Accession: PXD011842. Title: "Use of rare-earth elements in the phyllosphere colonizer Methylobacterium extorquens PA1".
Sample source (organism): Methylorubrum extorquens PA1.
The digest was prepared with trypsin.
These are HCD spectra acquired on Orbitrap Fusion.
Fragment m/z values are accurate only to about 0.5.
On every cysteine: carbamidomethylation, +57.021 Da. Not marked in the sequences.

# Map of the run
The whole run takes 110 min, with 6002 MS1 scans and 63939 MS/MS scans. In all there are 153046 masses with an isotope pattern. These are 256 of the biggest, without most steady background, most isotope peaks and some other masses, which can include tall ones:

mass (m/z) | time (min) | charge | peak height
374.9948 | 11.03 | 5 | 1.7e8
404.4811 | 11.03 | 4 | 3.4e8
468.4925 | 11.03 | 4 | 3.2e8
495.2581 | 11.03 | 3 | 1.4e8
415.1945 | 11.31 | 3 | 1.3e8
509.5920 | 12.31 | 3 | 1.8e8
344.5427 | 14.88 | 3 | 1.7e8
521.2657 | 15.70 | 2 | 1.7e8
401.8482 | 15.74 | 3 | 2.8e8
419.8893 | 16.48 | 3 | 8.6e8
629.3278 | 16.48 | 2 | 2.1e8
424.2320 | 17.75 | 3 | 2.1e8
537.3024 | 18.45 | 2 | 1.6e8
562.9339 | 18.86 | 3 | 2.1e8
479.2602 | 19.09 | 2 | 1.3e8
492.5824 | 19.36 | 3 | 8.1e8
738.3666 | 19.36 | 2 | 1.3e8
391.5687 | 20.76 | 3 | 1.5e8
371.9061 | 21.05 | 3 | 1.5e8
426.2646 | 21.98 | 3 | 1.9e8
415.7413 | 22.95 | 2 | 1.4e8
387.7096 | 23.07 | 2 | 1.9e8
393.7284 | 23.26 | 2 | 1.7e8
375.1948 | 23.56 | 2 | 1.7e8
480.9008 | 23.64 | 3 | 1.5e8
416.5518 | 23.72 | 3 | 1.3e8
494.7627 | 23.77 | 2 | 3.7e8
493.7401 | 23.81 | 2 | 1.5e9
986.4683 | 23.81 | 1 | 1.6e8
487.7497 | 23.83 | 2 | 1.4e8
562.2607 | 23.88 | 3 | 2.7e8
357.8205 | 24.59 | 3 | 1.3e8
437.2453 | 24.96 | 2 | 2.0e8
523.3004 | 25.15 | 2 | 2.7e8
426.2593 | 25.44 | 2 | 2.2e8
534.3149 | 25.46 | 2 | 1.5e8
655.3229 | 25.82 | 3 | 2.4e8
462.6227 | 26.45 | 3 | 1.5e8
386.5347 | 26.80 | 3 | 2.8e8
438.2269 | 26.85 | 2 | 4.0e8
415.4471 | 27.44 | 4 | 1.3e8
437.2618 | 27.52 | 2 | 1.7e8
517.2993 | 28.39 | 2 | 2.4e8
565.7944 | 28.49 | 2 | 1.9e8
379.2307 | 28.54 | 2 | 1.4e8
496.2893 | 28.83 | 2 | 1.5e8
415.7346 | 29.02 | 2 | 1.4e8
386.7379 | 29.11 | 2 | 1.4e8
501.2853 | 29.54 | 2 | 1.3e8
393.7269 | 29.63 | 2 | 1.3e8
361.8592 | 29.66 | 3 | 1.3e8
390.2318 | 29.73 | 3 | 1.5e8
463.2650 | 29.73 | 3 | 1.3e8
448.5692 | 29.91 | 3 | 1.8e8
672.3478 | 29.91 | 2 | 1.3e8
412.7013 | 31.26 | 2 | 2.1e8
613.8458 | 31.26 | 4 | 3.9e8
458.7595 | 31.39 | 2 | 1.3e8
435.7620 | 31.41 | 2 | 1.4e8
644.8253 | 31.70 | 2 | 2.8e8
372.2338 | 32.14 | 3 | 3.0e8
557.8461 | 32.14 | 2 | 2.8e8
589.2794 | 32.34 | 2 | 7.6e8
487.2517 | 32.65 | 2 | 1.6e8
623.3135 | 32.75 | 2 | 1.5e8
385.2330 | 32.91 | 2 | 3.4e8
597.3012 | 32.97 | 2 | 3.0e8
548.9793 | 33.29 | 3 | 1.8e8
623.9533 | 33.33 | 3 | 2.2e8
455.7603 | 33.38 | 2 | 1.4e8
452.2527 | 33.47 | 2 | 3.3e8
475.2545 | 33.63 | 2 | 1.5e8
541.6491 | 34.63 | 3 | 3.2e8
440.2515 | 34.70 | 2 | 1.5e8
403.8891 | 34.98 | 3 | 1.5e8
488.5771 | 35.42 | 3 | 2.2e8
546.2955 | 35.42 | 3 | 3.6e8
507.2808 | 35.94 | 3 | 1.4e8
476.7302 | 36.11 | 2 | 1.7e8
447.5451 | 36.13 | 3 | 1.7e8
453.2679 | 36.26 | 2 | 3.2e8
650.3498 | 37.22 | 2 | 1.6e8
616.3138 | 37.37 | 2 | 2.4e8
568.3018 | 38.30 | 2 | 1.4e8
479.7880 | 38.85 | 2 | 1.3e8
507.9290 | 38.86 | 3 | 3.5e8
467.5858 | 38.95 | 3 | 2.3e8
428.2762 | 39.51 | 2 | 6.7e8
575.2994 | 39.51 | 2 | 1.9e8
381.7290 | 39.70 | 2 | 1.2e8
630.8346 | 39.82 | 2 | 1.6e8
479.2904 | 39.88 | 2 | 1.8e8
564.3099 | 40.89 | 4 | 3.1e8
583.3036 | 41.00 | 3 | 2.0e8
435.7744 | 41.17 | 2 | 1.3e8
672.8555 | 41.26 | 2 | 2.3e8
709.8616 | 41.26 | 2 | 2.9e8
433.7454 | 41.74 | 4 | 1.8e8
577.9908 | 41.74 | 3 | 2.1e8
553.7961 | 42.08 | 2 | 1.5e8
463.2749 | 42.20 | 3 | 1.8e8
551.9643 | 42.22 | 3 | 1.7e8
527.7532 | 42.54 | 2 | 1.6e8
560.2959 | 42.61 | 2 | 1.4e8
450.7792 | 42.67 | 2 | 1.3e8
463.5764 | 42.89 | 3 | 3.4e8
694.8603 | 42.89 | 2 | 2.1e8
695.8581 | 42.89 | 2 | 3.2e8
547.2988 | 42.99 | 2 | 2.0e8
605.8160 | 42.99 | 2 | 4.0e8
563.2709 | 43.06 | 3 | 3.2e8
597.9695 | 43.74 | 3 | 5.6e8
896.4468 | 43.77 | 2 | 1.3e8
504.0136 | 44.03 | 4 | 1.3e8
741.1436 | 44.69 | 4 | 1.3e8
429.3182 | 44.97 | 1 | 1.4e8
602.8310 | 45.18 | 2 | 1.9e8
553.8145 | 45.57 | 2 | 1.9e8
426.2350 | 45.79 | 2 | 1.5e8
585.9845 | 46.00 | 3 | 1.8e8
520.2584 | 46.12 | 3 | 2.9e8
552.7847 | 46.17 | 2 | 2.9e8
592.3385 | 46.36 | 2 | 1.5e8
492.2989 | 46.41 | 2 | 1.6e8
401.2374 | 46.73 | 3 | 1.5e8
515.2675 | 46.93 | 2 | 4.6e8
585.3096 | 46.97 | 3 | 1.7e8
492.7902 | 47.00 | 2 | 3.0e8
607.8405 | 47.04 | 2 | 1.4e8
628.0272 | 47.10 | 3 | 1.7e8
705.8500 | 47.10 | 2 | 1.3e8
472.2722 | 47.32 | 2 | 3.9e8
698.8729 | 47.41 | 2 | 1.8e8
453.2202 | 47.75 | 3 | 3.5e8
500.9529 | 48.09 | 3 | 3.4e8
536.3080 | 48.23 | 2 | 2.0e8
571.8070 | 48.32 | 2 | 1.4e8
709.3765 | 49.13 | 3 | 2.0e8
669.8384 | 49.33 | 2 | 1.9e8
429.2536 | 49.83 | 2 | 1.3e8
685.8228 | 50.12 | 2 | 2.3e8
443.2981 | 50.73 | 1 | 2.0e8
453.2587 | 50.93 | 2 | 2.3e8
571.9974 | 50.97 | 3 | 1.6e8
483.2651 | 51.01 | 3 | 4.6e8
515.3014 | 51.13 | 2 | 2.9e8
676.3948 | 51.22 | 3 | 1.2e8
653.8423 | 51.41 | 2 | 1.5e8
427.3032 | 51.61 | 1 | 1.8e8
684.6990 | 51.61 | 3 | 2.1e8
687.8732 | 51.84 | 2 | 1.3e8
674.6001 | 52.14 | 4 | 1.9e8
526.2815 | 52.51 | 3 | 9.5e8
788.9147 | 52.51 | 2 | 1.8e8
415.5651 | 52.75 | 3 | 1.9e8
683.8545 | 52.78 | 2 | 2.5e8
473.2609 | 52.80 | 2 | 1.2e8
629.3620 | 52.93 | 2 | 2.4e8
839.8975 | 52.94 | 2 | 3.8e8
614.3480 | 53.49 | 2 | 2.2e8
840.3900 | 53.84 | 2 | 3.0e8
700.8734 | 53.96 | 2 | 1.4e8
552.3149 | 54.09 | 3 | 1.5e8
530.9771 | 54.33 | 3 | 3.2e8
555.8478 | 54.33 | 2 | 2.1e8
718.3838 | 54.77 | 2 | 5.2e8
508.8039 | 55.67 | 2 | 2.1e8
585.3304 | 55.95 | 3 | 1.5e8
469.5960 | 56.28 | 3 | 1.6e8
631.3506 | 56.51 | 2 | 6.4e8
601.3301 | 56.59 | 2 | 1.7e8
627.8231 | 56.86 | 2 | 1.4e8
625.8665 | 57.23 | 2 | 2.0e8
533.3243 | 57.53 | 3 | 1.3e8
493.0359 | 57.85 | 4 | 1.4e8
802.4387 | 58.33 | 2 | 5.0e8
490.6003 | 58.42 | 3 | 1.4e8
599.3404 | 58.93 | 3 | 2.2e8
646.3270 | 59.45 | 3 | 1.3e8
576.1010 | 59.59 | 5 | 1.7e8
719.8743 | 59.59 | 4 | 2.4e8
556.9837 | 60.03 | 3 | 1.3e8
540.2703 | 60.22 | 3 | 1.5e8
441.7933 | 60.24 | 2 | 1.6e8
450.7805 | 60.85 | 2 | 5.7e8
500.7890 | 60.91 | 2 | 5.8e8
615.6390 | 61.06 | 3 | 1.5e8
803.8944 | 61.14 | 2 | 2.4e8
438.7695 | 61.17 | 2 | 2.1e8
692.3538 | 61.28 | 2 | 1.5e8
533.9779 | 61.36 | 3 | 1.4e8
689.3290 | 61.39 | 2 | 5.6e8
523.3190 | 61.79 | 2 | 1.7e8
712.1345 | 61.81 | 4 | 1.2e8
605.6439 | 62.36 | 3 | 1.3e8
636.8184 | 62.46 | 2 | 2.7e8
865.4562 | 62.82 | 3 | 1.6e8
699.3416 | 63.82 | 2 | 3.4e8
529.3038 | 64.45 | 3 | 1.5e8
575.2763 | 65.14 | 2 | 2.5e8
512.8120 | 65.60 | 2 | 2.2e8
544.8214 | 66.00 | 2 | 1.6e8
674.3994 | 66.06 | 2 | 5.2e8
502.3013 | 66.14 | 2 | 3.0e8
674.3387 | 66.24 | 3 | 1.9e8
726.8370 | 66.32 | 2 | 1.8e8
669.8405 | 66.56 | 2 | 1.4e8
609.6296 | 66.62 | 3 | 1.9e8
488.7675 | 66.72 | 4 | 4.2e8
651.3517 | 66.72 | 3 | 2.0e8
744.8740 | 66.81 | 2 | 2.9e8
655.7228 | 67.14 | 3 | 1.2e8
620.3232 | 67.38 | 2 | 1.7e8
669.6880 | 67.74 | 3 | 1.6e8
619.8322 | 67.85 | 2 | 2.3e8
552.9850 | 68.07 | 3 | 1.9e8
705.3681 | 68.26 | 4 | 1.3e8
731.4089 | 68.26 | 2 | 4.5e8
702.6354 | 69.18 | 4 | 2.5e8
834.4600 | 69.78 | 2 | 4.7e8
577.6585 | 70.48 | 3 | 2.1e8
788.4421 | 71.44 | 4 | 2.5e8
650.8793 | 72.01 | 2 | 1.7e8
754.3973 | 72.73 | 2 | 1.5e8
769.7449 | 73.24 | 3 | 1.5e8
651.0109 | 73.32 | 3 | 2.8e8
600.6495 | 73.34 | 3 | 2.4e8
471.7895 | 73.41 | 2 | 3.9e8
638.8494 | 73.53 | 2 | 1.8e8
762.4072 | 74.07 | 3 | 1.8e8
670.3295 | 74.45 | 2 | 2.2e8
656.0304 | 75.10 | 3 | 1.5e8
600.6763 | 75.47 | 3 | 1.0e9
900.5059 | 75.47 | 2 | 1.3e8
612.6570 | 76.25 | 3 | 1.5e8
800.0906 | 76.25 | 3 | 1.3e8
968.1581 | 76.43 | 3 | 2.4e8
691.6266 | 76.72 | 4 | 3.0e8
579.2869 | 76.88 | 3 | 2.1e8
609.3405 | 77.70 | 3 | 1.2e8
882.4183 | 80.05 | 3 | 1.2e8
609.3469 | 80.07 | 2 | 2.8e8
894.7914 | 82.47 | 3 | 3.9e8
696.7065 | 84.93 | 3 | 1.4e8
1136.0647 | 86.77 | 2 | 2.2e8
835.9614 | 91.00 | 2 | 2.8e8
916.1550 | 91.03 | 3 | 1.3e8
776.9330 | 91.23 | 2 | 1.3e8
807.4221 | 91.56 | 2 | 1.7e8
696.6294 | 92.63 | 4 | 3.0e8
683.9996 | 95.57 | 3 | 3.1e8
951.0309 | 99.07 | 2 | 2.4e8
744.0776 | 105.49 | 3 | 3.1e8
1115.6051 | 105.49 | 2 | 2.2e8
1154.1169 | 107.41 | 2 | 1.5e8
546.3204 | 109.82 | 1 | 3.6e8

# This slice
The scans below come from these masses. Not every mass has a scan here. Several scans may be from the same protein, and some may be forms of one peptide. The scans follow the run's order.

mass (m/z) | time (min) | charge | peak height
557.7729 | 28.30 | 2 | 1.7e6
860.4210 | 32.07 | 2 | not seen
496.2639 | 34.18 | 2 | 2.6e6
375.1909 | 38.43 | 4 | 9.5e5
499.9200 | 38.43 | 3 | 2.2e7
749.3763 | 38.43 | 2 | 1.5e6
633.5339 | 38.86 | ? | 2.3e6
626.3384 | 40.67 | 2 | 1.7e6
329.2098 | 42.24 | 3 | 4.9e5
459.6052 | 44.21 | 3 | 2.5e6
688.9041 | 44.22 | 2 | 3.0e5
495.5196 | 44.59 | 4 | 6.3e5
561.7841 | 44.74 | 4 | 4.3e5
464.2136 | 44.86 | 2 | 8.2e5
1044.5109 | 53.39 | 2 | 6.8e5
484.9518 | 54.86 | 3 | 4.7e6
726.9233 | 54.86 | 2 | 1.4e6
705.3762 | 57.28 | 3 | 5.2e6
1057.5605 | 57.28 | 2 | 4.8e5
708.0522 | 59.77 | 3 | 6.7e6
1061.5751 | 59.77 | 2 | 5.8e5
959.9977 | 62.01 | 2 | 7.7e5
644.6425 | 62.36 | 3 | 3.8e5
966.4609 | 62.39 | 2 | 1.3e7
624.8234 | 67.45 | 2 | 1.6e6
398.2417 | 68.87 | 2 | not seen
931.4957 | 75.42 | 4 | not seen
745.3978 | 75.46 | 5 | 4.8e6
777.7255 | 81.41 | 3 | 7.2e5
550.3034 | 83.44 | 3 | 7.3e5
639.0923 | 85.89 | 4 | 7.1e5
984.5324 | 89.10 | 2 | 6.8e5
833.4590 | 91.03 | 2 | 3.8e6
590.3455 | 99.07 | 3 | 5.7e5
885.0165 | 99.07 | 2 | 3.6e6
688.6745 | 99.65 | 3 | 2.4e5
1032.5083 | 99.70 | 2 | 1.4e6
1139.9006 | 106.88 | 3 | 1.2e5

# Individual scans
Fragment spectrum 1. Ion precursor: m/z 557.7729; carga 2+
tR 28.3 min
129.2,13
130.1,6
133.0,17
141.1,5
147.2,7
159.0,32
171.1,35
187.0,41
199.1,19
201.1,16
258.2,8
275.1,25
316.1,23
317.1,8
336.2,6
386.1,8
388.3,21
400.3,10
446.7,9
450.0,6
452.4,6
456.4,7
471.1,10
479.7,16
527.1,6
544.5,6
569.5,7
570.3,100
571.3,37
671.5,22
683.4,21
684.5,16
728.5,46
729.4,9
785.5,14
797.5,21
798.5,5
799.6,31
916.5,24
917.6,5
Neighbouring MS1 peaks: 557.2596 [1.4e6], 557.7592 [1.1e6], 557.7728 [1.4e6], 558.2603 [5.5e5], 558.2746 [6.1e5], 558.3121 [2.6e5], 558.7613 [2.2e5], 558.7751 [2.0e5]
Fragment assignments: y1 = 147.2, y2 = 275.1, y3 = 388.3, y6 = 671.5, y6²⁺ = 336.2, y7 = 728.5, y8 = 799.6, y8²⁺ = 400.3, b2 = 187.0, b3 = 316.1, y1-H2O = 129.2, y2-NH3 = 258.2, a2 = 159.0, y7 13C = 729.4
Candidate peptides:
  DAEAGPDALQK, probability 99%

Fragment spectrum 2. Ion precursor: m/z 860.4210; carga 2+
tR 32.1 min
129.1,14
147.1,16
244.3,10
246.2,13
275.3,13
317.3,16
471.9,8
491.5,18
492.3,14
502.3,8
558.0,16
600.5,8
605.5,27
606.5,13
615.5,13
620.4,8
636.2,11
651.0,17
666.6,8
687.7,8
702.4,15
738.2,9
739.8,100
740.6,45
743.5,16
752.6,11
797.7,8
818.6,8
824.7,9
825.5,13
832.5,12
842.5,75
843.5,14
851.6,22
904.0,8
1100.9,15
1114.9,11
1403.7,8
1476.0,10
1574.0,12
Fragment assignments: y1 = 147.1, y2 = 246.2, y3 = 317.3, y8 = 832.5, b14 = 1403.7, b14²⁺ = 702.4, b15²⁺ = 738.2, b16 = 1574.0, y1-H2O = 129.1, b7-NH3 = 600.5, parent-H2O²⁺ = 851.6
Candidate peptides:
  SGSQSLGDRPAMTDAVK, probability 85%

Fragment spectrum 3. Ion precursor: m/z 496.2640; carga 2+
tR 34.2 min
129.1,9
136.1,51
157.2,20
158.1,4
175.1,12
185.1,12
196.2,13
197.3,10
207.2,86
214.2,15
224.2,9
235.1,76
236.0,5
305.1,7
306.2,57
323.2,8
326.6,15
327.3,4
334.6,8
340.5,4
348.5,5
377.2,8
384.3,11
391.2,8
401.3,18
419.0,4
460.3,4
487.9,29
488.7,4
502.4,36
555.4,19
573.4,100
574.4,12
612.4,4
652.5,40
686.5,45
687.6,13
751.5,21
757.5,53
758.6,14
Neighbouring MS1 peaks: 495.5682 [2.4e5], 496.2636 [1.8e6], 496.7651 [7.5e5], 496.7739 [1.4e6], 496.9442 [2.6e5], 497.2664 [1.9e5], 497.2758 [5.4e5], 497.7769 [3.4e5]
Fragment assignments: y1 = 175.1, y3 = 401.3, y4 = 502.4, y5 = 573.4, y6 = 686.5, y7 = 757.5, b2 = 235.1, b3 = 306.2, y1-H2O = 157.2, y3-NH3 = 384.3, y5-H2O = 555.4, a2 = 207.2, a4 = 391.2, Y immonium = 136.1, y5 13C = 574.4, y6 13C = 687.6, y7 13C = 758.6
Candidate peptides:
  AYAIATPER, probability 99%

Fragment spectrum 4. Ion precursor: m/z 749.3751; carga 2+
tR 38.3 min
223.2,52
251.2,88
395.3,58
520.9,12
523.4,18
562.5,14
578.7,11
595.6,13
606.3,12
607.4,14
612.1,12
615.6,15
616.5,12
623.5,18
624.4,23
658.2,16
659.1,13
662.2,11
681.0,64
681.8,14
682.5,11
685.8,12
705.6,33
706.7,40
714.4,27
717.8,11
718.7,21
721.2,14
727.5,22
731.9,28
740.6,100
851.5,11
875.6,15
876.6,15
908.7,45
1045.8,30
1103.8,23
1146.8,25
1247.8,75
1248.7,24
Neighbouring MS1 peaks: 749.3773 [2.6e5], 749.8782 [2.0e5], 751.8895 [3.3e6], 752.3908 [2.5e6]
Fragment assignments: y3 = 395.3, y5 = 623.5, y7 = 851.5, y8 = 908.7, y9 = 1045.8, y9²⁺ = 523.4, y10 = 1146.8, y11 = 1247.8, y11²⁺ = 624.4, y12²⁺ = 681.0, b2 = 251.2, b8 = 875.6, b10 = 1103.8, y11-H2O²⁺ = 615.6, a2 = 223.2, a5 = 562.5, parent-H2O²⁺ = 740.6, y11 13C = 1248.7
Candidate peptides:
  HLTTHGLDIDGYR, probability 99%

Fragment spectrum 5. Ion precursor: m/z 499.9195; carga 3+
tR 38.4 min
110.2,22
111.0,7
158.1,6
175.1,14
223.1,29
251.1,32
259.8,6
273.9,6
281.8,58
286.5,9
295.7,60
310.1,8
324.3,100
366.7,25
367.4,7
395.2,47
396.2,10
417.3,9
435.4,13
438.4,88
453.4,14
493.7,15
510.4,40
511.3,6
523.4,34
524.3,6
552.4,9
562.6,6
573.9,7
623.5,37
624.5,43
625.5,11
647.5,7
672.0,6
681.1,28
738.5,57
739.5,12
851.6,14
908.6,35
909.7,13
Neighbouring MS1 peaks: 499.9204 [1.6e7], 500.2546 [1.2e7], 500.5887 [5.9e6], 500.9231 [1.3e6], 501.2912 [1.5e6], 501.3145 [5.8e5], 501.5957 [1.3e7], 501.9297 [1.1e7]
The same neutral mass as scan 4, in a different charge state and at about the same time. Recurring here: that scan's y3, y5, y7, y8, y9²⁺, y11²⁺ and y12²⁺.
Fragment assignments: y1 = 175.1, y3 = 395.2, y4 = 510.4, y5 = 623.5, y6 = 738.5, y7 = 851.6, y8 = 908.6, y9²⁺ = 523.4, y10²⁺ = 573.9, y11²⁺ = 624.5, y12²⁺ = 681.1, b4 = 453.4, b5²⁺ = 295.7, b6 = 647.5, b8²⁺ = 438.4, b10²⁺ = 552.4, y12-H2O²⁺ = 672.0, b4-H2O = 435.4, b6²⁺ or a3 = 324.3, H immonium = 110.2, y3 13C = 396.2, y4 13C = 511.3, y6 13C = 739.5, y8 13C = 909.7
Candidate peptides:
  HLTTHGLDIDGYR, probability 99%

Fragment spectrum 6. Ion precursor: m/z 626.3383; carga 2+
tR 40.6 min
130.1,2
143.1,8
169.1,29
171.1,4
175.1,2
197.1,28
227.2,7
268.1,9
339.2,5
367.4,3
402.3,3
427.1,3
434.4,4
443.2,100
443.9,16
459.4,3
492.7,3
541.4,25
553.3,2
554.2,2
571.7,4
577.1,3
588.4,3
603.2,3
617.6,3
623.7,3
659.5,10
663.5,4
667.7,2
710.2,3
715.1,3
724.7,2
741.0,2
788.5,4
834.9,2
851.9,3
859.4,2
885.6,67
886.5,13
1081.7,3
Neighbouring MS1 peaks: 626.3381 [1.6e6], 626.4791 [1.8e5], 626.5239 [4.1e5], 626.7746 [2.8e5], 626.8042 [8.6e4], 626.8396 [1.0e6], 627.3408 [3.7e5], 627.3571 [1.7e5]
Fragment assignments: y1 = 175.1, y4 = 402.3, y5 = 459.4, y7 = 659.5, y8 = 788.5, y9 = 885.6, y9²⁺ = 443.2, y11 = 1081.7, y11²⁺ = 541.4, b2 = 171.1, b3 = 268.1, b4 = 367.4, a2 = 143.1, a4 = 339.2, parent-H2O²⁺ = 617.6, y9 13C = 886.5
Candidate peptides:
  AVPVPEEAGGVAR, probability 99%

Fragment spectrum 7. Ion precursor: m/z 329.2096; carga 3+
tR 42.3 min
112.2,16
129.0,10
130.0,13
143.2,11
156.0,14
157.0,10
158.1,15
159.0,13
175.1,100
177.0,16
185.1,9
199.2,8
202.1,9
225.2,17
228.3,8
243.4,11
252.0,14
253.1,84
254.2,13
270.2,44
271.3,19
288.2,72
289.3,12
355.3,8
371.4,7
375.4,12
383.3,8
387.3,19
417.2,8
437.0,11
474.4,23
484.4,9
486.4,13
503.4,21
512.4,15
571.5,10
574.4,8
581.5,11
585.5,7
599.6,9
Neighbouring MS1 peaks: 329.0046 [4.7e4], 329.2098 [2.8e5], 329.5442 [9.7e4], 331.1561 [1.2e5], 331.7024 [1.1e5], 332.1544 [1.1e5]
Fragment assignments: y1 = 175.1, y2 = 288.2, y3 = 387.3, y4 = 474.4, y7²⁺ = 437.0, b2 = 270.2, b3 = 383.3, b4 = 512.4, y1-NH3 = 158.1, b2-NH3 = 253.1, a3 = 355.3
Candidate peptides:
  LRIESVLR, probability 99%

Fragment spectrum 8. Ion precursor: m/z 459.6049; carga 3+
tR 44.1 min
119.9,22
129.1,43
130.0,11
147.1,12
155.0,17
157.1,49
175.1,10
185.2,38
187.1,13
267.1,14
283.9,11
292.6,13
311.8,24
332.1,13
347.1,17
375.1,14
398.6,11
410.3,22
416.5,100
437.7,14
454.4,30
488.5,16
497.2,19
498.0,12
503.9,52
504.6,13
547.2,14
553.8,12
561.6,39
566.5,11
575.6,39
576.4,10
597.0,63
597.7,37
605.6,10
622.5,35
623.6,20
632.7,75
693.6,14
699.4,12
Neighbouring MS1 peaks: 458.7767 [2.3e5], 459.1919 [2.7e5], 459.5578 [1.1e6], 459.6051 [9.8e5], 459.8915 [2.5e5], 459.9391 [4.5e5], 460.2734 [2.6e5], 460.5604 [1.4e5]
Fragment assignments: y1 = 175.1, y5 = 622.5, y5²⁺ = 311.8, y6 = 693.6, y6²⁺ = 347.1, y8²⁺ = 454.4, y9²⁺ = 503.9, y10²⁺ = 561.6, y11²⁺ = 597.0, y11³⁺ = 398.6, y12²⁺ = 632.7, b2 = 185.2, b11²⁺ = 553.8, y3-H2O = 410.3, a2 or y1-H2O = 157.1
Candidate peptides:
  IAADVTLAPPRPR, probability 99%

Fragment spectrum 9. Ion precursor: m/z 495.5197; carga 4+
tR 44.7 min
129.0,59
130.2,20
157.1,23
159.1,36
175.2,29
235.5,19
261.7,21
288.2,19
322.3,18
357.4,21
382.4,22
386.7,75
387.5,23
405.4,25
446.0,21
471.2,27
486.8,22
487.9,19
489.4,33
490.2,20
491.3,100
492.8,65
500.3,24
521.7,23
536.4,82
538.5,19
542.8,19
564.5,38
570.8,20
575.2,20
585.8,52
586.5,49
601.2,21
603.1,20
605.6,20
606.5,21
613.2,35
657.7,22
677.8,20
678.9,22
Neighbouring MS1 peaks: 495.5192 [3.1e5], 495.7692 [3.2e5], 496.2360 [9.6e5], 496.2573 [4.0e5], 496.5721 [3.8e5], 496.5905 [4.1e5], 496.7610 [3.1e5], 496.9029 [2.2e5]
Fragment assignments: y1 = 175.2, y7²⁺ = 386.7, y9²⁺ = 492.8, y10²⁺ = 536.4, y11²⁺ = 585.8, y12²⁺ = 678.9, y13³⁺ = 486.8, y15³⁺ = 570.8, b4²⁺ = 261.7, b6²⁺ = 405.4, y1-H2O = 157.1, b8-H2O²⁺ = 489.4, a1 = 129.0, parent-H2O⁴⁺ = 491.3, W immonium = 159.1
Candidate peptides:
  RLDHTWVSPDLAGTVRR, probability 99%

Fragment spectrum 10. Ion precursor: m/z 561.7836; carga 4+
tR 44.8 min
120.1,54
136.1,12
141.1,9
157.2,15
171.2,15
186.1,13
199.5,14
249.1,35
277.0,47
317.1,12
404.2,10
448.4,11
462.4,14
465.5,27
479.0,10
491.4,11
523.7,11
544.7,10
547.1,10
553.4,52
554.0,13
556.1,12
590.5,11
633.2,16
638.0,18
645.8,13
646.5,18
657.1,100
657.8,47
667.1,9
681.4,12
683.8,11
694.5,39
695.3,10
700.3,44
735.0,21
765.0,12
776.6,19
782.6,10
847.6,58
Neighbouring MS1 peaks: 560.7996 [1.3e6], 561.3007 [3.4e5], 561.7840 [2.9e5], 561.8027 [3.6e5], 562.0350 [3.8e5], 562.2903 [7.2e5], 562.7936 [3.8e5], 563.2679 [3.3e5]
Fragment assignments: y3 = 317.1, y4 = 404.2, y6 = 681.4, b8²⁺ = 465.5, b9²⁺ = 547.1, b11²⁺ = 645.8, b14²⁺ = 782.6, y16-H2O²⁺ = 847.6, a3 = 448.4, b2²⁺ or y1-H2O = 157.2, Y immonium = 136.1
Candidate peptides:
  RRYGLPADYPTVSSNYSAAR, probability 75%

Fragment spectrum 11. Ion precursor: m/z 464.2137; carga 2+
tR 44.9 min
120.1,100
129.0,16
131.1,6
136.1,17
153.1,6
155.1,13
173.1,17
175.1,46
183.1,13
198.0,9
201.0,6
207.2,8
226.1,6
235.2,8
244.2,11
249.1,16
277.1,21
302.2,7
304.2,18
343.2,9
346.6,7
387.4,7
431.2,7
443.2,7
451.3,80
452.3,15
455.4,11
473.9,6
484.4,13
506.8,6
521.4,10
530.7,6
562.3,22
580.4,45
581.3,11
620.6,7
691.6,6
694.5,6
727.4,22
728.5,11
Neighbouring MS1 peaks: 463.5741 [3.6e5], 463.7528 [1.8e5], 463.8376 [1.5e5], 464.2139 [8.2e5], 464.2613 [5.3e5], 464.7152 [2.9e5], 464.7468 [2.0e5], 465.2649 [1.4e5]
Fragment assignments: y1 = 175.1, y2 = 304.2, y3 = 451.3, y4 = 580.4, y5 = 727.4, b2 = 201.0, y4-H2O = 562.3, b2-H2O = 183.1, a2 = 173.1, parent-H2O²⁺ = 455.4, F immonium = 120.1, y3 13C = 452.3, y4 13C = 581.3, y5 13C = 728.5
Candidate peptides:
  EAFEFER, probability 99%

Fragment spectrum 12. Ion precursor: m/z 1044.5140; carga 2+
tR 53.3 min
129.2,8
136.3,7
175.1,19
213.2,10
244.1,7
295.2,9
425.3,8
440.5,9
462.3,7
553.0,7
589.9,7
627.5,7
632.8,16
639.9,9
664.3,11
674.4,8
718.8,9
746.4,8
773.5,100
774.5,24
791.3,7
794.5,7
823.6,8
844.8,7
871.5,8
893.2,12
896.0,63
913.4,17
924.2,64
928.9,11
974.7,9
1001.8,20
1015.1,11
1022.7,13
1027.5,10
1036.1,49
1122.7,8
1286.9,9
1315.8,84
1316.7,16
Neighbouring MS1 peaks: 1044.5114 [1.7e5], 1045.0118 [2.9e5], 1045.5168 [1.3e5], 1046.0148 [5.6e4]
Fragment assignments: y1 = 175.1, y12 = 1315.8, b7 = 773.5, y6-NH3 = 664.3, a1 = 129.2, a4 = 462.3, Y immonium = 136.3, b7 13C = 774.5, y12 13C = 1316.7
Candidate peptides:
  RYGLPADYPTVSSNYSAAR, probability 60%

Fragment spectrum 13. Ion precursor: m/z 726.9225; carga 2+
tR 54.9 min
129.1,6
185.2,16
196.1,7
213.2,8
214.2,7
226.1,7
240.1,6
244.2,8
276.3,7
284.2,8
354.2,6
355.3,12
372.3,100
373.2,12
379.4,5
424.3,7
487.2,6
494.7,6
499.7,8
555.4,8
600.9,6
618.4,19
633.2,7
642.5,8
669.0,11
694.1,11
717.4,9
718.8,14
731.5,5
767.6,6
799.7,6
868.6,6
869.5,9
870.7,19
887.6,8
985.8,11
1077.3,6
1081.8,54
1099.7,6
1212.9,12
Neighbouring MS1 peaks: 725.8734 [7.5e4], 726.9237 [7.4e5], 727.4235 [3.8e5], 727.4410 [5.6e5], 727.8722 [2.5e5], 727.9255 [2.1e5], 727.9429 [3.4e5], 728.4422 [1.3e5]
Fragment assignments: y4 = 372.3, y5 = 487.2, y8 = 799.7, y9 = 870.7, y10 = 985.8, b2 = 213.2, b3 = 284.2, b4 = 355.3, b11 = 1081.8, b13²⁺ = 618.4, y1-H2O = 129.1, y4-H2O = 354.2, a2 = 185.2, a6 = 555.4, parent-NH3²⁺ = 718.8, y4 13C = 373.2
Candidate peptides:
  LVAALDAALKDPGAK, probability 99%

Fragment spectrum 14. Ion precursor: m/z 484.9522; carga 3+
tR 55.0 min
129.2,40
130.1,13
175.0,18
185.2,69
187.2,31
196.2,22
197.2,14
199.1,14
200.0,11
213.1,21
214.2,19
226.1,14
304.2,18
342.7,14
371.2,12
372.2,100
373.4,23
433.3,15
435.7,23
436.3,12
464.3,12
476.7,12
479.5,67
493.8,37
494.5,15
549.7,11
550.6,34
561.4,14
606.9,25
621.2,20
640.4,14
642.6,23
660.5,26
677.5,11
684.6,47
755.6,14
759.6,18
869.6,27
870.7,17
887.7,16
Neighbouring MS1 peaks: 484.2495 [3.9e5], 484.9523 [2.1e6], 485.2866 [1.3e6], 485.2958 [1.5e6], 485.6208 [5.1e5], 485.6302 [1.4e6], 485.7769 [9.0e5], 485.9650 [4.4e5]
Fragment assignments: y4 = 372.2, y9²⁺ = 435.7, y11²⁺ = 549.7, y13²⁺ = 621.2, b2 = 213.1, y1-H2O = 129.2, a2 = 185.2, y4 13C = 373.4
Candidate peptides:
  LVAALDAALKDPGAK, probability 90%

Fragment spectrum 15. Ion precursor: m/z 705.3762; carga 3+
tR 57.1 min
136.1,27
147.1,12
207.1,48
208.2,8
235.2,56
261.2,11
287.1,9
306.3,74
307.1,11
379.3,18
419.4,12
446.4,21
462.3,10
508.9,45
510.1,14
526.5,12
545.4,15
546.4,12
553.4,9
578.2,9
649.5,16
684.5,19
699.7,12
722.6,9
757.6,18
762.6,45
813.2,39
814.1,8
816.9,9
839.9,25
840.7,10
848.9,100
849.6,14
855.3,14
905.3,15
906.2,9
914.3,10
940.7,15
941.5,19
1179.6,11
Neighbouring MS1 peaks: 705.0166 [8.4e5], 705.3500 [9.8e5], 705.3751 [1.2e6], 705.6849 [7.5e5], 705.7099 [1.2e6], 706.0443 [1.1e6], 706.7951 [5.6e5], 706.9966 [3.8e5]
Fragment assignments: y1 = 147.1, y4 = 446.4, y5 = 545.4, y7 = 757.6, y7²⁺ = 379.3, y12²⁺ = 649.5, y14²⁺ = 762.6, y14³⁺ = 508.9, y15²⁺ = 813.2, y16²⁺ = 848.9, y17²⁺ = 905.3, b2 = 235.2, b3 = 306.3, b4 = 419.4, a2 = 207.1, y18²⁺ or y9-NH3 = 940.7, parent-H2O³⁺ = 699.7, Y immonium = 136.1
Candidate peptides:
  AYAIATPERSPSLPDVPTTK, probability 99%

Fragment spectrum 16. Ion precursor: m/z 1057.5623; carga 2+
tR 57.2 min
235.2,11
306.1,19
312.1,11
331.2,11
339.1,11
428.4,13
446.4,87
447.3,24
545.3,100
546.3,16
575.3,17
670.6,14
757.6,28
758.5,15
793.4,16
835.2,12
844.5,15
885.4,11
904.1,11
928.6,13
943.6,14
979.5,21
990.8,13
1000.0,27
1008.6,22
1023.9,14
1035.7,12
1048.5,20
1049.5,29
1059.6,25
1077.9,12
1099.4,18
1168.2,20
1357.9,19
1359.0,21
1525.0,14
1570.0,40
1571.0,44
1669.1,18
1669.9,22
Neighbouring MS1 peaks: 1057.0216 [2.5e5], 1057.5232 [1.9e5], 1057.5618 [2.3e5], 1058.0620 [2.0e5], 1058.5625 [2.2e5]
Same neutral mass as scan 15, in a different charge state and at about the same time. Recurring here: scan 15's b2, b3, y4, y5 and y7.
Fragment assignments: y4 = 446.4, y5 = 545.3, y7 = 757.6, b2 = 235.2, b3 = 306.1, b13 = 1357.9, b15 = 1570.0, b16 = 1669.1, b16²⁺ = 835.2, y3-H2O = 331.2, y4-H2O = 428.4, parent-H2O²⁺ = 1048.5, y4 13C = 447.3, y5 13C = 546.3, y7 13C = 758.5, b15 13C = 1571.0, b16 13C = 1669.9
Candidate peptides:
  AYAIATPERSPSLPDVPTTK, probability 90%

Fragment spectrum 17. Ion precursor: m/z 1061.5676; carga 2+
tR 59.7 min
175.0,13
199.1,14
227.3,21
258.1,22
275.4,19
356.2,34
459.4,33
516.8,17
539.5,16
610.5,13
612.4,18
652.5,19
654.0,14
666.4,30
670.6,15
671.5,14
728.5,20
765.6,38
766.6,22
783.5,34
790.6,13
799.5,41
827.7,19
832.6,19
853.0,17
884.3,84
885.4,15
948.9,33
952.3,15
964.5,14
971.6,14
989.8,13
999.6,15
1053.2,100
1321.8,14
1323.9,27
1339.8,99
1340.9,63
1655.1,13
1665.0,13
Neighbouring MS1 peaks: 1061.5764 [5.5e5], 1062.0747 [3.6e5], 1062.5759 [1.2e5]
Relative to scan 1, this peptide measures about 1007.59 Da heavier. Recurring here: that scan's y2, y7 and y8. Shifted by that mass: that scan's b3 to 1323.9 (b13 here).
Fragment assignments: y2 = 275.4, y4 = 459.4, y7 = 728.5, y8 = 799.5, y10 = 999.6, y13 = 1339.8, y13²⁺ = 670.6, y17²⁺ = 827.7, y18²⁺ = 884.3, y19²⁺ = 948.9, b2 = 227.3, b3 = 356.2, b8 = 783.5, b13 = 1323.9, b17²⁺ = 832.6, y13-H2O = 1321.8, b7-H2O = 666.4, b8-H2O = 765.6, b8-H2O 13C = 766.6, y13 13C = 1340.9
Candidate peptides:
  ILELGGTVPKDAEAGPDALQK, probability 90%

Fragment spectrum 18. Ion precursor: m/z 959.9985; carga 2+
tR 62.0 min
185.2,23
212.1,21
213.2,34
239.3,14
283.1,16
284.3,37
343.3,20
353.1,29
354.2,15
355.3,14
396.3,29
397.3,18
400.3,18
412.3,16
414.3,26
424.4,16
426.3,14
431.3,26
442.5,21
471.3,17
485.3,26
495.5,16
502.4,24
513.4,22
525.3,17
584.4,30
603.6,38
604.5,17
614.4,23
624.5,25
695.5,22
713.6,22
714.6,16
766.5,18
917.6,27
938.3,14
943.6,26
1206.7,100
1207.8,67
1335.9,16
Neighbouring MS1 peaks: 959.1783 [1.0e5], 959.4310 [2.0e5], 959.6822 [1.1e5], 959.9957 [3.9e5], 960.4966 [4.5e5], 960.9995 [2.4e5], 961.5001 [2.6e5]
Fragment assignments: y4 = 431.3, y5 = 502.4, y6 = 603.6, y7 = 766.5, y11 = 1206.7, y12 = 1335.9, b2 = 213.2, b3 = 284.3, b6 = 513.4, b7 = 584.4, b8 = 713.6, b5-H2O = 424.4, b6-H2O = 495.5, b8-H2O = 695.5, a2 = 185.2, y3-NH3 or a4 = 343.3, a5 or y4-NH3 = 414.3, a6 or y5-NH3 = 485.3, y6 13C = 604.5, y11 13C = 1207.8
Candidate peptides:
  LVASAAAEPTELYTAAQGR, probability 99%

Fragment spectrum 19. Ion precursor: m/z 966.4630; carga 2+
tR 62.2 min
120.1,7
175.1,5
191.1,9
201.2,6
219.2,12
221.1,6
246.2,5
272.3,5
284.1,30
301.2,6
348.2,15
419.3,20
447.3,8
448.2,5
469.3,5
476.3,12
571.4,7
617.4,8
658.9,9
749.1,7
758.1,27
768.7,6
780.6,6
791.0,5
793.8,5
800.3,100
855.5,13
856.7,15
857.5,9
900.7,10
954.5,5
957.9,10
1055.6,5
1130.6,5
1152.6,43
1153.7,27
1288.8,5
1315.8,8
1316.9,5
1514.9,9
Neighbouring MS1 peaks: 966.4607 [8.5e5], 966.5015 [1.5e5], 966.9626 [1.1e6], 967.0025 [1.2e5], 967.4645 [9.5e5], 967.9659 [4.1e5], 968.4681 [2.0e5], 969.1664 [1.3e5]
Fragment assignments: y1 = 175.1, y2 = 246.2, y7 = 768.7, y8 = 855.5, y9 = 954.5, y10 = 1055.6, y11 = 1152.6, y12 = 1315.8, y15²⁺ = 800.3, y16²⁺ = 856.7, b2 = 221.1, b6 = 617.4, b7 = 780.6, y15-H2O²⁺ = 791.0, y11 13C = 1153.7, y12 13C = 1316.9
Candidate peptides:
  YGLPADYPTVSSNYSAAR, probability 99%

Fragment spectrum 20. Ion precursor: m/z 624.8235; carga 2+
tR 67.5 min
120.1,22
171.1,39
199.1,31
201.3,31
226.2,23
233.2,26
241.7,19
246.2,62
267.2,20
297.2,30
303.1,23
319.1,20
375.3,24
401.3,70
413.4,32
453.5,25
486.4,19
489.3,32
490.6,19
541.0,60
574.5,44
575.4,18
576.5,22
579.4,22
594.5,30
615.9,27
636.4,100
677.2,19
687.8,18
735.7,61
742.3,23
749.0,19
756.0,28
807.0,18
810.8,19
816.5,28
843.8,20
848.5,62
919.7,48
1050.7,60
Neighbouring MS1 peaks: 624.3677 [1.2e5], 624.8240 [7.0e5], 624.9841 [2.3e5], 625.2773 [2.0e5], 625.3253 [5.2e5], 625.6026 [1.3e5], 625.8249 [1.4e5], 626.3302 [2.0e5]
Fragment assignments: y2 = 246.2, y4 = 489.3, y5 = 636.4, y5²⁺ = 319.1, y7 = 848.5, y8 = 919.7, y9 = 1050.7, y10²⁺ = 574.5, b2 = 199.1, b4 = 401.3, a2 = 171.1, parent-H2O²⁺ = 615.9, F immonium = 120.1
Candidate peptides:
  TPMALVFQDAR, probability 99%

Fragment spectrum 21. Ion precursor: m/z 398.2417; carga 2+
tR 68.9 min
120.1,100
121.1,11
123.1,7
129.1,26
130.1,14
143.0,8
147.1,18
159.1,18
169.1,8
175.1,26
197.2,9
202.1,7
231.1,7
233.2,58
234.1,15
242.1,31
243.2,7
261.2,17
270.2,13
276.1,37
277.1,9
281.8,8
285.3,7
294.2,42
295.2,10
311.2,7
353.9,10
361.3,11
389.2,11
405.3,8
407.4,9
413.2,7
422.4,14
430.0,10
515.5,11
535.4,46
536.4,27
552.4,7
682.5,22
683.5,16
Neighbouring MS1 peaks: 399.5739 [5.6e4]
Fragment assignments: y1 = 147.1, y2 = 294.2, y3 = 407.4, y5 = 535.4, y6 = 682.5, b2 = 261.2, y1-H2O = 129.1, y2-H2O = 276.1, a2 = 233.2, a4 = 361.3, F immonium = 120.1
Candidate peptides:
  LFGALFK, probability 90%

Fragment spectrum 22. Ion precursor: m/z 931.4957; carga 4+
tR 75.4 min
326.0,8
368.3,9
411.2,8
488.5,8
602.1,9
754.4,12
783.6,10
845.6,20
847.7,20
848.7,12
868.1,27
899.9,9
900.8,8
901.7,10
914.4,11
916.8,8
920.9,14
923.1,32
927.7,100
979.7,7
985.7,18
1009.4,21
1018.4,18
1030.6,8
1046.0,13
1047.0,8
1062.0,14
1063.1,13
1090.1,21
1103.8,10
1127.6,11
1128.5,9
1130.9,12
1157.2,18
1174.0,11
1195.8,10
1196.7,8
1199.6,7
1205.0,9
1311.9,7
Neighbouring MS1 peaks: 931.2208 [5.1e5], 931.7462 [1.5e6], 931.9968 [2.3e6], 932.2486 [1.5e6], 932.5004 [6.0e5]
Fragment assignments: y7 = 847.7, y8²⁺ = 488.5, y11²⁺ = 602.1, y20²⁺ = 1062.0, y22²⁺ = 1174.0, y33³⁺ = 1127.6, b26²⁺ = 1205.0, b5-H2O = 326.0, b26-H2O²⁺ = 1195.8, y19²⁺ or b12-NH3 = 1018.4, b24²⁺ or y10 = 1103.8, y7 13C = 848.7
Candidate peptides:
  AGGASINQAHAGVGSVSHSTGVLFDSIVGAKPTLVVYR, probability 90%

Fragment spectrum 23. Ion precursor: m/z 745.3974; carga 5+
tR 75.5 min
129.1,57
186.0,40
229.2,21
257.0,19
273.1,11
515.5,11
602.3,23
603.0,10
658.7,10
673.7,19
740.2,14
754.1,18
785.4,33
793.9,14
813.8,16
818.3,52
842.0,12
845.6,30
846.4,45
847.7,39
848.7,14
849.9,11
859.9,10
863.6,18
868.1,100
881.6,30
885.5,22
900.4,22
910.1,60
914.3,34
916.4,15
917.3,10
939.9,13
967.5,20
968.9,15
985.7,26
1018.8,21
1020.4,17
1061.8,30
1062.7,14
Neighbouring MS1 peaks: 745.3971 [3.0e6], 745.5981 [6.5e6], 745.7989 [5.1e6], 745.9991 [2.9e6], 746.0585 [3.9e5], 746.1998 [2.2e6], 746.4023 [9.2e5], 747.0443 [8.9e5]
Fragment assignments: y7 = 847.7, y12²⁺ = 658.7, y18²⁺ = 967.5, y20²⁺ = 1061.8, y21³⁺ = 754.1, b2 = 129.1, b3 = 186.0, b4 = 257.0, a4 or b6²⁺ = 229.2, y7 13C = 848.7
Candidate peptides:
  AGGASINQAHAGVGSVSHSTGVLFDSIVGAKPTLVVYR, probability 90%

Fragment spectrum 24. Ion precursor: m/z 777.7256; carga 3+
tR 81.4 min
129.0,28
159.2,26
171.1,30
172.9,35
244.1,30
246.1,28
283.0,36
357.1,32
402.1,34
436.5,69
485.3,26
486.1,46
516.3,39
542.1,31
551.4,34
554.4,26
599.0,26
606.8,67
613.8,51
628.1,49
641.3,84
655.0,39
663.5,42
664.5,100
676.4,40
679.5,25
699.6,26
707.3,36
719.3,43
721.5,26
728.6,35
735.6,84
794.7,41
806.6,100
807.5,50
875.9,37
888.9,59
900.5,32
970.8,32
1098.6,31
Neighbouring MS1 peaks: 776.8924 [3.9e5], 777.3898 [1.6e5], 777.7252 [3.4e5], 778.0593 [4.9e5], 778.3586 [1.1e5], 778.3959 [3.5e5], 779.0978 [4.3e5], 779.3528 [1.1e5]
Fragment assignments: y4 = 436.5, y5 = 551.4, y7 = 735.6, y8 = 806.6, y22³⁺ = 721.5, b2 = 171.1, b9 = 900.5, b13²⁺ = 628.1, b14²⁺ = 663.5, y6 or b7 = 664.5, y8 13C = 807.5
Candidate peptides:
  LGGSSVYHVPADAAAEAALDAAFK, probability 90%

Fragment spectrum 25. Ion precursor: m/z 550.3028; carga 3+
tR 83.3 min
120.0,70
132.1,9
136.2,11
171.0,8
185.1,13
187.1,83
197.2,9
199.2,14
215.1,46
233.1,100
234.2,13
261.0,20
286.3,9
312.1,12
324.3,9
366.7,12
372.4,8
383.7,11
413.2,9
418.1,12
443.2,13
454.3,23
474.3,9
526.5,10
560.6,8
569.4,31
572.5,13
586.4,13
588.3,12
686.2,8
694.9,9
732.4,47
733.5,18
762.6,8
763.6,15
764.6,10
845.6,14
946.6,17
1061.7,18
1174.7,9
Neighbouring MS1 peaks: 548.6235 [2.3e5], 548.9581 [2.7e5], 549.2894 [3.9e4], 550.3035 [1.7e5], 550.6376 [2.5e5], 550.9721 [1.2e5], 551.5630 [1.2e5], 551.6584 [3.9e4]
Fragment assignments: y4 = 454.3, y5 = 569.4, y6 = 732.4, y6²⁺ = 366.7, y7 = 845.6, y8 = 946.6, y9 = 1061.7, y10 = 1174.7, y12²⁺ = 694.9, y12-H2O²⁺ = 686.2, a2 = 233.1, y10²⁺ or b5 = 588.3, F immonium = 120.0, Y immonium = 136.2, y6 13C = 733.5
Candidate peptides:
  FITLIDTLYDAHVK, probability 99%

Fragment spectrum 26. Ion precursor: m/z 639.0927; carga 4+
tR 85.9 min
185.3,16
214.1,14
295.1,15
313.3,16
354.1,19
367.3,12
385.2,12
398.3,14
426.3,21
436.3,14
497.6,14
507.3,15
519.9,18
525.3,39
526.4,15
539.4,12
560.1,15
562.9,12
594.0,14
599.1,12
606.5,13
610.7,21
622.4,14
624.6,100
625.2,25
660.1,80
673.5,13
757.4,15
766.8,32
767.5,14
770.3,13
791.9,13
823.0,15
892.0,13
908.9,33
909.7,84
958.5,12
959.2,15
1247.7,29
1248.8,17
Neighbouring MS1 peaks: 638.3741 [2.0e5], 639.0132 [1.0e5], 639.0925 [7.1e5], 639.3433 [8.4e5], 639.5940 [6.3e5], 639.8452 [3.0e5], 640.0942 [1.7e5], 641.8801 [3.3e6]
Fragment assignments: y10 = 1247.7, y10²⁺ = 624.6, y11²⁺ = 660.1, y13²⁺ = 766.8, y14²⁺ = 823.0, y16³⁺ = 606.5, y17²⁺ = 958.5, b6 = 525.3, b10 = 909.7, b18²⁺ = 892.0, y4-H2O = 539.4, b6-H2O = 507.3, b12-H2O²⁺ = 560.1, a4 = 313.3, y16²⁺ or y7 = 908.9, b6 13C = 526.4, y10 13C = 1248.8
Candidate peptides:
  VSGPAILVGDLNVAPLEHDVWSHK, probability 90%

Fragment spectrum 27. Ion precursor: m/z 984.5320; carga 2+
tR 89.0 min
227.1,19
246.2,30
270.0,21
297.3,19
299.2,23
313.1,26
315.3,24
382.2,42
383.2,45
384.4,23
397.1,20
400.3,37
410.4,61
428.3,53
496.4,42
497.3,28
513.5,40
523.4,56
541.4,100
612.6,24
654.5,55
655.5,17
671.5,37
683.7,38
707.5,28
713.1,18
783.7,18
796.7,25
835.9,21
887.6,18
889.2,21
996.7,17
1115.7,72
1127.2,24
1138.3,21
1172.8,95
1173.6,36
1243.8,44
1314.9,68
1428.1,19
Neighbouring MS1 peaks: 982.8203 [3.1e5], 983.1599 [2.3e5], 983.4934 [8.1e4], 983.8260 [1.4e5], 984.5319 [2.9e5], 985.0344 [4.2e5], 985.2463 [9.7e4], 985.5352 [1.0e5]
Fragment assignments: y2 = 246.2, y7 = 671.5, y11 = 1115.7, y12 = 1172.8, y13 = 1243.8, y14 = 1314.9, b4 = 315.3, b5 = 428.3, b6 = 541.4, b7 = 654.5, b9 = 796.7, b4-H2O = 297.3, b5-H2O = 410.4, b6-H2O = 523.4, b8-H2O = 707.5, a5 = 400.3, b7 13C = 655.5, y12 13C = 1173.6
Candidate peptides:
  EGGALLIAAGPEFAGPASLAR, probability 99%

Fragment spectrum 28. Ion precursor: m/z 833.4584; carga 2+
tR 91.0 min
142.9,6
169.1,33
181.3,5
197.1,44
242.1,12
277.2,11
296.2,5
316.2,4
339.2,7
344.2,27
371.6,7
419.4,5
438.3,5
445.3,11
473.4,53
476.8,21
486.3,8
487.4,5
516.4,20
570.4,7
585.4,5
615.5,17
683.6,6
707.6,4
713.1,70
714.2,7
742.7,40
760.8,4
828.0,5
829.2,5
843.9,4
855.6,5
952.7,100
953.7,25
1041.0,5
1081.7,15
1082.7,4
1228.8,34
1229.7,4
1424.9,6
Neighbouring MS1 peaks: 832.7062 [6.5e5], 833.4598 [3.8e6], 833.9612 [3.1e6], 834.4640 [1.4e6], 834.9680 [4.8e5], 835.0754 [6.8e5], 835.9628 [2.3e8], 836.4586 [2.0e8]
Fragment assignments: y3 = 419.4, y4 = 516.4, y6 = 742.7, y7 = 855.6, y8 = 952.7, y8²⁺ = 476.8, y9 = 1081.7, y10 = 1228.8, y12 = 1424.9, y12²⁺ = 713.1, b2 = 142.9, b3 = 242.1, b4 = 339.2, b5 = 438.3, b6 = 585.4, y8 13C = 953.7, y9 13C = 1082.7
Candidate peptides:
  AAVPVFEPLPEPLMR, probability 99%

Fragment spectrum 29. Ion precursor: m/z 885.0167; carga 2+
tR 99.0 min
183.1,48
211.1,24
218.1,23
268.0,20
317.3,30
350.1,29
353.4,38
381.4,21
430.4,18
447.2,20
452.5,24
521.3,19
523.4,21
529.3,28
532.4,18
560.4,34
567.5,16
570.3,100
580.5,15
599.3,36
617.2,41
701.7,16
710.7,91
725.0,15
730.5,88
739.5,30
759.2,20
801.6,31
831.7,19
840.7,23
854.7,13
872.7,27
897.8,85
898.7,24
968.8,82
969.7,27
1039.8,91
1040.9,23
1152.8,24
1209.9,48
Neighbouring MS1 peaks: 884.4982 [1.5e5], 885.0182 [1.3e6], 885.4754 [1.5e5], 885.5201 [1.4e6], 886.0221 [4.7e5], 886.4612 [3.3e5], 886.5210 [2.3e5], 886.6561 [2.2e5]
Fragment assignments: y2 = 218.1, y3 = 317.3, y4 = 430.4, y5 = 529.3, y7 = 739.5, y8 = 840.7, y9 = 897.8, y10 = 968.8, y11 = 1039.8, y12 = 1152.8, y13 = 1209.9, y15²⁺ = 710.7, b3 = 350.1, b4 = 447.2, b5 = 560.4, b6 = 617.2, b7 = 730.5, b8 = 801.6, b9 = 872.7, y15-H2O²⁺ = 701.7, y16-H2O²⁺ = 759.2, b6-H2O = 599.3, b9-H2O = 854.7, a5 = 532.4, y9 13C = 898.7, y10 13C = 969.7, y11 13C = 1040.9
Candidate peptides:
  SFDPIGLAAGTPIVIVAK, probability 99%

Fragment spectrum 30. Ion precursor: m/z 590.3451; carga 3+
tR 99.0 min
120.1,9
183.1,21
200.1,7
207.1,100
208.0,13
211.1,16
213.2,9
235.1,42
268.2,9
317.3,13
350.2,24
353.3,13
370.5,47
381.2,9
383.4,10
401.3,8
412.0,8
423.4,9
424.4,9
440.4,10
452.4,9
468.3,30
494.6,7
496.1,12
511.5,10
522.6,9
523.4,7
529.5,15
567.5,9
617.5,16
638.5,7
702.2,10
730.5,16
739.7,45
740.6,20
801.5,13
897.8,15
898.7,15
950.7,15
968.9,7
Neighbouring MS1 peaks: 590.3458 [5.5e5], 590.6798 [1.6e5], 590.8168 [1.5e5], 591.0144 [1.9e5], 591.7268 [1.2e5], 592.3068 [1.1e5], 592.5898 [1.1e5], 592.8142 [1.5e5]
Same neutral mass as scan 29, at another charge and at about the same time. Shared peaks include scan 29's b6, b7, b8, y3, y5, y7, y9 and y10.
Fragment assignments: y3 = 317.3, y5 = 529.5, y7 = 739.7, y7²⁺ = 370.5, y9 = 897.8, y10 = 968.9, b2 = 235.1, b3 = 350.2, b6 = 617.5, b7 = 730.5, b8 = 801.5, y2-H2O = 200.1, y8-H2O²⁺ = 412.0, y9-H2O²⁺ = 440.4, a2 = 207.1, y5-H2O or y11-H2O²⁺ = 511.5, F immonium = 120.1, y7 13C = 740.6
Candidate peptides:
  SFDPIGLAAGTPIVIVAK, probability 99%

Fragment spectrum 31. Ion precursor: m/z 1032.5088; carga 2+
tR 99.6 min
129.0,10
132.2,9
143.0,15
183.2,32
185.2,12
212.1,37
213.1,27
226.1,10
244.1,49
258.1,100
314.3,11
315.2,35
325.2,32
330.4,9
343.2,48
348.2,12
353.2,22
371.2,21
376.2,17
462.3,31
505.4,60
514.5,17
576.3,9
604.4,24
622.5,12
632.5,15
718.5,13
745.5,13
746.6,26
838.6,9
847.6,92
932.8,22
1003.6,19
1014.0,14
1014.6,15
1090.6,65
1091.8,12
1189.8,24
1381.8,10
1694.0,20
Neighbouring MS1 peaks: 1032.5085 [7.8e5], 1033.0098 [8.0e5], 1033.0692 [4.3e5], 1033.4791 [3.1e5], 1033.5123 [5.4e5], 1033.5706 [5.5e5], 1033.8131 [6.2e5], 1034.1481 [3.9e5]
Fragment assignments: y2 = 244.1, y3 = 315.2, y4 = 462.3, y6 = 632.5, y7 = 746.6, y9 = 1003.6, y10 = 1090.6, y11 = 1189.8, y15 = 1694.0, y15²⁺ = 847.6, b3 = 258.1, b4 = 371.2, y1-H2O = 129.0, y2-H2O = 226.1, y15-H2O²⁺ = 838.6, b2-H2O = 183.2, b4-H2O = 353.2, a4 = 343.2, a7 = 718.5, y8 or y17²⁺ = 932.8, y10 13C = 1091.8
Candidate peptides:
  EAGLPDYEVSAWNAVFAPK, probability 99%

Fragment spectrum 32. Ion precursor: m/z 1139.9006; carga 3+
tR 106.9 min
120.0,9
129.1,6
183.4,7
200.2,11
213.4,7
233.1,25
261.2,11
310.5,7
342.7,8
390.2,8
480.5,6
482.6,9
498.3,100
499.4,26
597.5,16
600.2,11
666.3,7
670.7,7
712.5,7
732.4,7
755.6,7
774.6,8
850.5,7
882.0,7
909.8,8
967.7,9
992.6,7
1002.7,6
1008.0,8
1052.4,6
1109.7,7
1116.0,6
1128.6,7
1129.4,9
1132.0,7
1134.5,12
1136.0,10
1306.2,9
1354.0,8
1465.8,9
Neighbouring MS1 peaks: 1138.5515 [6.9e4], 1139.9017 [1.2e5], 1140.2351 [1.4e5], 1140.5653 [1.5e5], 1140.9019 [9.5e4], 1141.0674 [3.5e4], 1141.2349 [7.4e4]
Fragment assignments: y4 = 498.3, y5 = 597.5, y6 = 712.5, y9 = 967.7, y21²⁺ = 1129.4, b2 = 261.2, b3 = 390.2, b7 = 732.4, b16²⁺ = 774.6, b27²⁺ = 1354.0, a2 = 233.1, F immonium = 120.0, y4 13C = 499.4
Candidate peptides:
  FIEVGDAQGGEGDDGTKLFTALTQALADVPPER, probability 90%

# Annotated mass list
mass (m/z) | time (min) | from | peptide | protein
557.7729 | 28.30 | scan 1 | DAEAGPDALQK | Tripartite tricarboxylate transporter substrate binding protein BugD (A0AAX3WKJ7)
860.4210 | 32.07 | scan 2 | SGSQSLGDRPAMTDAVK | Glutamine amidotransferase domain-containing protein (A0AAX3WL76)
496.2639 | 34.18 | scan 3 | AYAIATPER | Tripartite tricarboxylate transporter substrate binding protein BugD (A0AAX3WKJ7)
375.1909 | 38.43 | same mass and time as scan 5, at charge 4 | HLTTHGLDIDGYR | Transcriptional regulator, Ros/MucR family (A0A1P8QNA9)
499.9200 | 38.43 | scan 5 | HLTTHGLDIDGYR | Transcriptional regulator, Ros/MucR family (A0A1P8QNA9)
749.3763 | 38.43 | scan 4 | HLTTHGLDIDGYR | Transcriptional regulator, Ros/MucR family (A0A1P8QNA9)
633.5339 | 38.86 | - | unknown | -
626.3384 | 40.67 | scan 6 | AVPVPEEAGGVAR | AFG1-family ATPase (B7L223)
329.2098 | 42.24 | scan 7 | LRIESVLR | xth
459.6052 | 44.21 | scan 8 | IAADVTLAPPRPR | ABC transporter (A0A1S1P4S8)
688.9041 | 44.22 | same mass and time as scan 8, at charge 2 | IAADVTLAPPRPR | ABC transporter (A0A1S1P4S8)
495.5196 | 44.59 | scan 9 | RLDHTWVSPDLAGTVRR | xth
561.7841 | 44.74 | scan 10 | RRYGLPADYPTVSSNYSAAR (uncertain) | Transcriptional regulator, Ros/MucR family (A0A1P8QNA9), if the peptide is right
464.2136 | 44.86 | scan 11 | EAFEFER | AFG1-family ATPase (B7L223)
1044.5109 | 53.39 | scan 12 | RYGLPADYPTVSSNYSAAR (uncertain) | Transcriptional regulator, Ros/MucR family (A0A1P8QNA9), if the peptide is right
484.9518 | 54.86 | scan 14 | LVAALDAALKDPGAK | Tripartite tricarboxylate transporter substrate binding protein BugD (A0AAX3WKJ7)
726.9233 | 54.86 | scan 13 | LVAALDAALKDPGAK | Tripartite tricarboxylate transporter substrate binding protein BugD (A0AAX3WKJ7)
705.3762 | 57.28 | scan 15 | AYAIATPERSPSLPDVPTTK | Tripartite tricarboxylate transporter substrate binding protein BugD (A0AAX3WKJ7)
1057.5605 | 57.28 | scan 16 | AYAIATPERSPSLPDVPTTK | Tripartite tricarboxylate transporter substrate binding protein BugD (A0AAX3WKJ7)
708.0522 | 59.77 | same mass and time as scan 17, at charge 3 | ILELGGTVPKDAEAGPDALQK | Tripartite tricarboxylate transporter substrate binding protein BugD (A0AAX3WKJ7)
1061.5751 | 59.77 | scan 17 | ILELGGTVPKDAEAGPDALQK | Tripartite tricarboxylate transporter substrate binding protein BugD (A0AAX3WKJ7)
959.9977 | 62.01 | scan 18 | LVASAAAEPTELYTAAQGR | AFG1-family ATPase (B7L223)
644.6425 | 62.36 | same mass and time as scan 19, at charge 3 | YGLPADYPTVSSNYSAAR | Transcriptional regulator, Ros/MucR family (A0A1P8QNA9)
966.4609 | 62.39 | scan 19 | YGLPADYPTVSSNYSAAR | Transcriptional regulator, Ros/MucR family (A0A1P8QNA9)
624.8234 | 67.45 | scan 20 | TPMALVFQDAR | ABC transporter (A0A1S1P4S8)
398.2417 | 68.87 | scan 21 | LFGALFK | AFG1-family ATPase (B7L223)
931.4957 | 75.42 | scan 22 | AGGASINQAHAGVGSVSHSTGVLFDSIVGAKPTLVVYR | Tripartite tricarboxylate transporter substrate binding protein BugD (A0AAX3WKJ7)
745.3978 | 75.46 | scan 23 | AGGASINQAHAGVGSVSHSTGVLFDSIVGAKPTLVVYR | Tripartite tricarboxylate transporter substrate binding protein BugD (A0AAX3WKJ7)
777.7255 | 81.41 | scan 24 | LGGSSVYHVPADAAAEAALDAAFK | AFG1-family ATPase (B7L223)
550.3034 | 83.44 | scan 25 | FITLIDTLYDAHVK | AFG1-family ATPase (B7L223)
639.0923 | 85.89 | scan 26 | VSGPAILVGDLNVAPLEHDVWSHK | xth
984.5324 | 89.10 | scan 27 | EGGALLIAAGPEFAGPASLAR | Glutamine amidotransferase domain-containing protein (A0AAX3WL76)
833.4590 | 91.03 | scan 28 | AAVPVFEPLPEPLMR | glcE
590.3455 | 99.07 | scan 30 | SFDPIGLAAGTPIVIVAK | Tripartite tricarboxylate transporter substrate binding protein BugD (A0AAX3WKJ7)
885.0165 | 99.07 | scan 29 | SFDPIGLAAGTPIVIVAK | Tripartite tricarboxylate transporter substrate binding protein BugD (A0AAX3WKJ7)
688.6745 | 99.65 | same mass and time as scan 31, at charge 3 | EAGLPDYEVSAWNAVFAPK | Tripartite tricarboxylate transporter substrate binding protein BugD (A0AAX3WKJ7)
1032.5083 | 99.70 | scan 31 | EAGLPDYEVSAWNAVFAPK | Tripartite tricarboxylate transporter substrate binding protein BugD (A0AAX3WKJ7)
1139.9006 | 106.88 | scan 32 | FIEVGDAQGGEGDDGTKLFTALTQALADVPPER | Glutamine amidotransferase domain-containing protein (A0AAX3WL76)

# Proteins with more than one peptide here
- Scans 1, 3, 13, 14, 15, 16, 17, 22, 23, 29, 30 and 31: 8 peptides of Tripartite tricarboxylate transporter substrate binding protein BugD (KEC54_07600, A0AAX3WKJ7, Methylorubrum extorquens). These scans cover residues 111-128, 145-182, 217-255, 265-279 and 282-302 of its 323 residues.
- Scans 2, 27 and 32: 3 peptides of Glutamine amidotransferase domain-containing protein (KEC54_08455, A0AAX3WL76, Methylorubrum extorquens). These scans cover residues 75-91, 108-140 and 372-392 of its 696 residues.
- Scans 4, 5 and 19: 2 peptides of Transcriptional regulator, Ros/MucR family (TK0001_0853, A0A1P8QNA9, Methylorubrum extorquens). These scans cover residues 91-103 and 106-123 of its 177 residues. Scans 10 and 12 may belong here too.
- Scans 6, 11, 18, 21, 24 and 25: 6 peptides of AFG1-family ATPase (Mchl_0895, B7L223, Methylorubrum extorquens). These scans cover residues 175-181, 234-257, 276-288 and 333-372 of its 404 residues.
- Scans 7, 9 and 26: 3 peptides of Exodeoxyribonuclease III (xth, A0AAX3WE68, Methylorubrum extorquens). These scans cover residues 15-22, 147-170 and 228-244 of its 269 residues.
- Scans 8 and 20: 2 peptides of ABC transporter (BK022_17900, A0A1S1P4S8, Methylorubrum extorquens). These scans cover residues 77-87 and 216-228 of its 233 residues.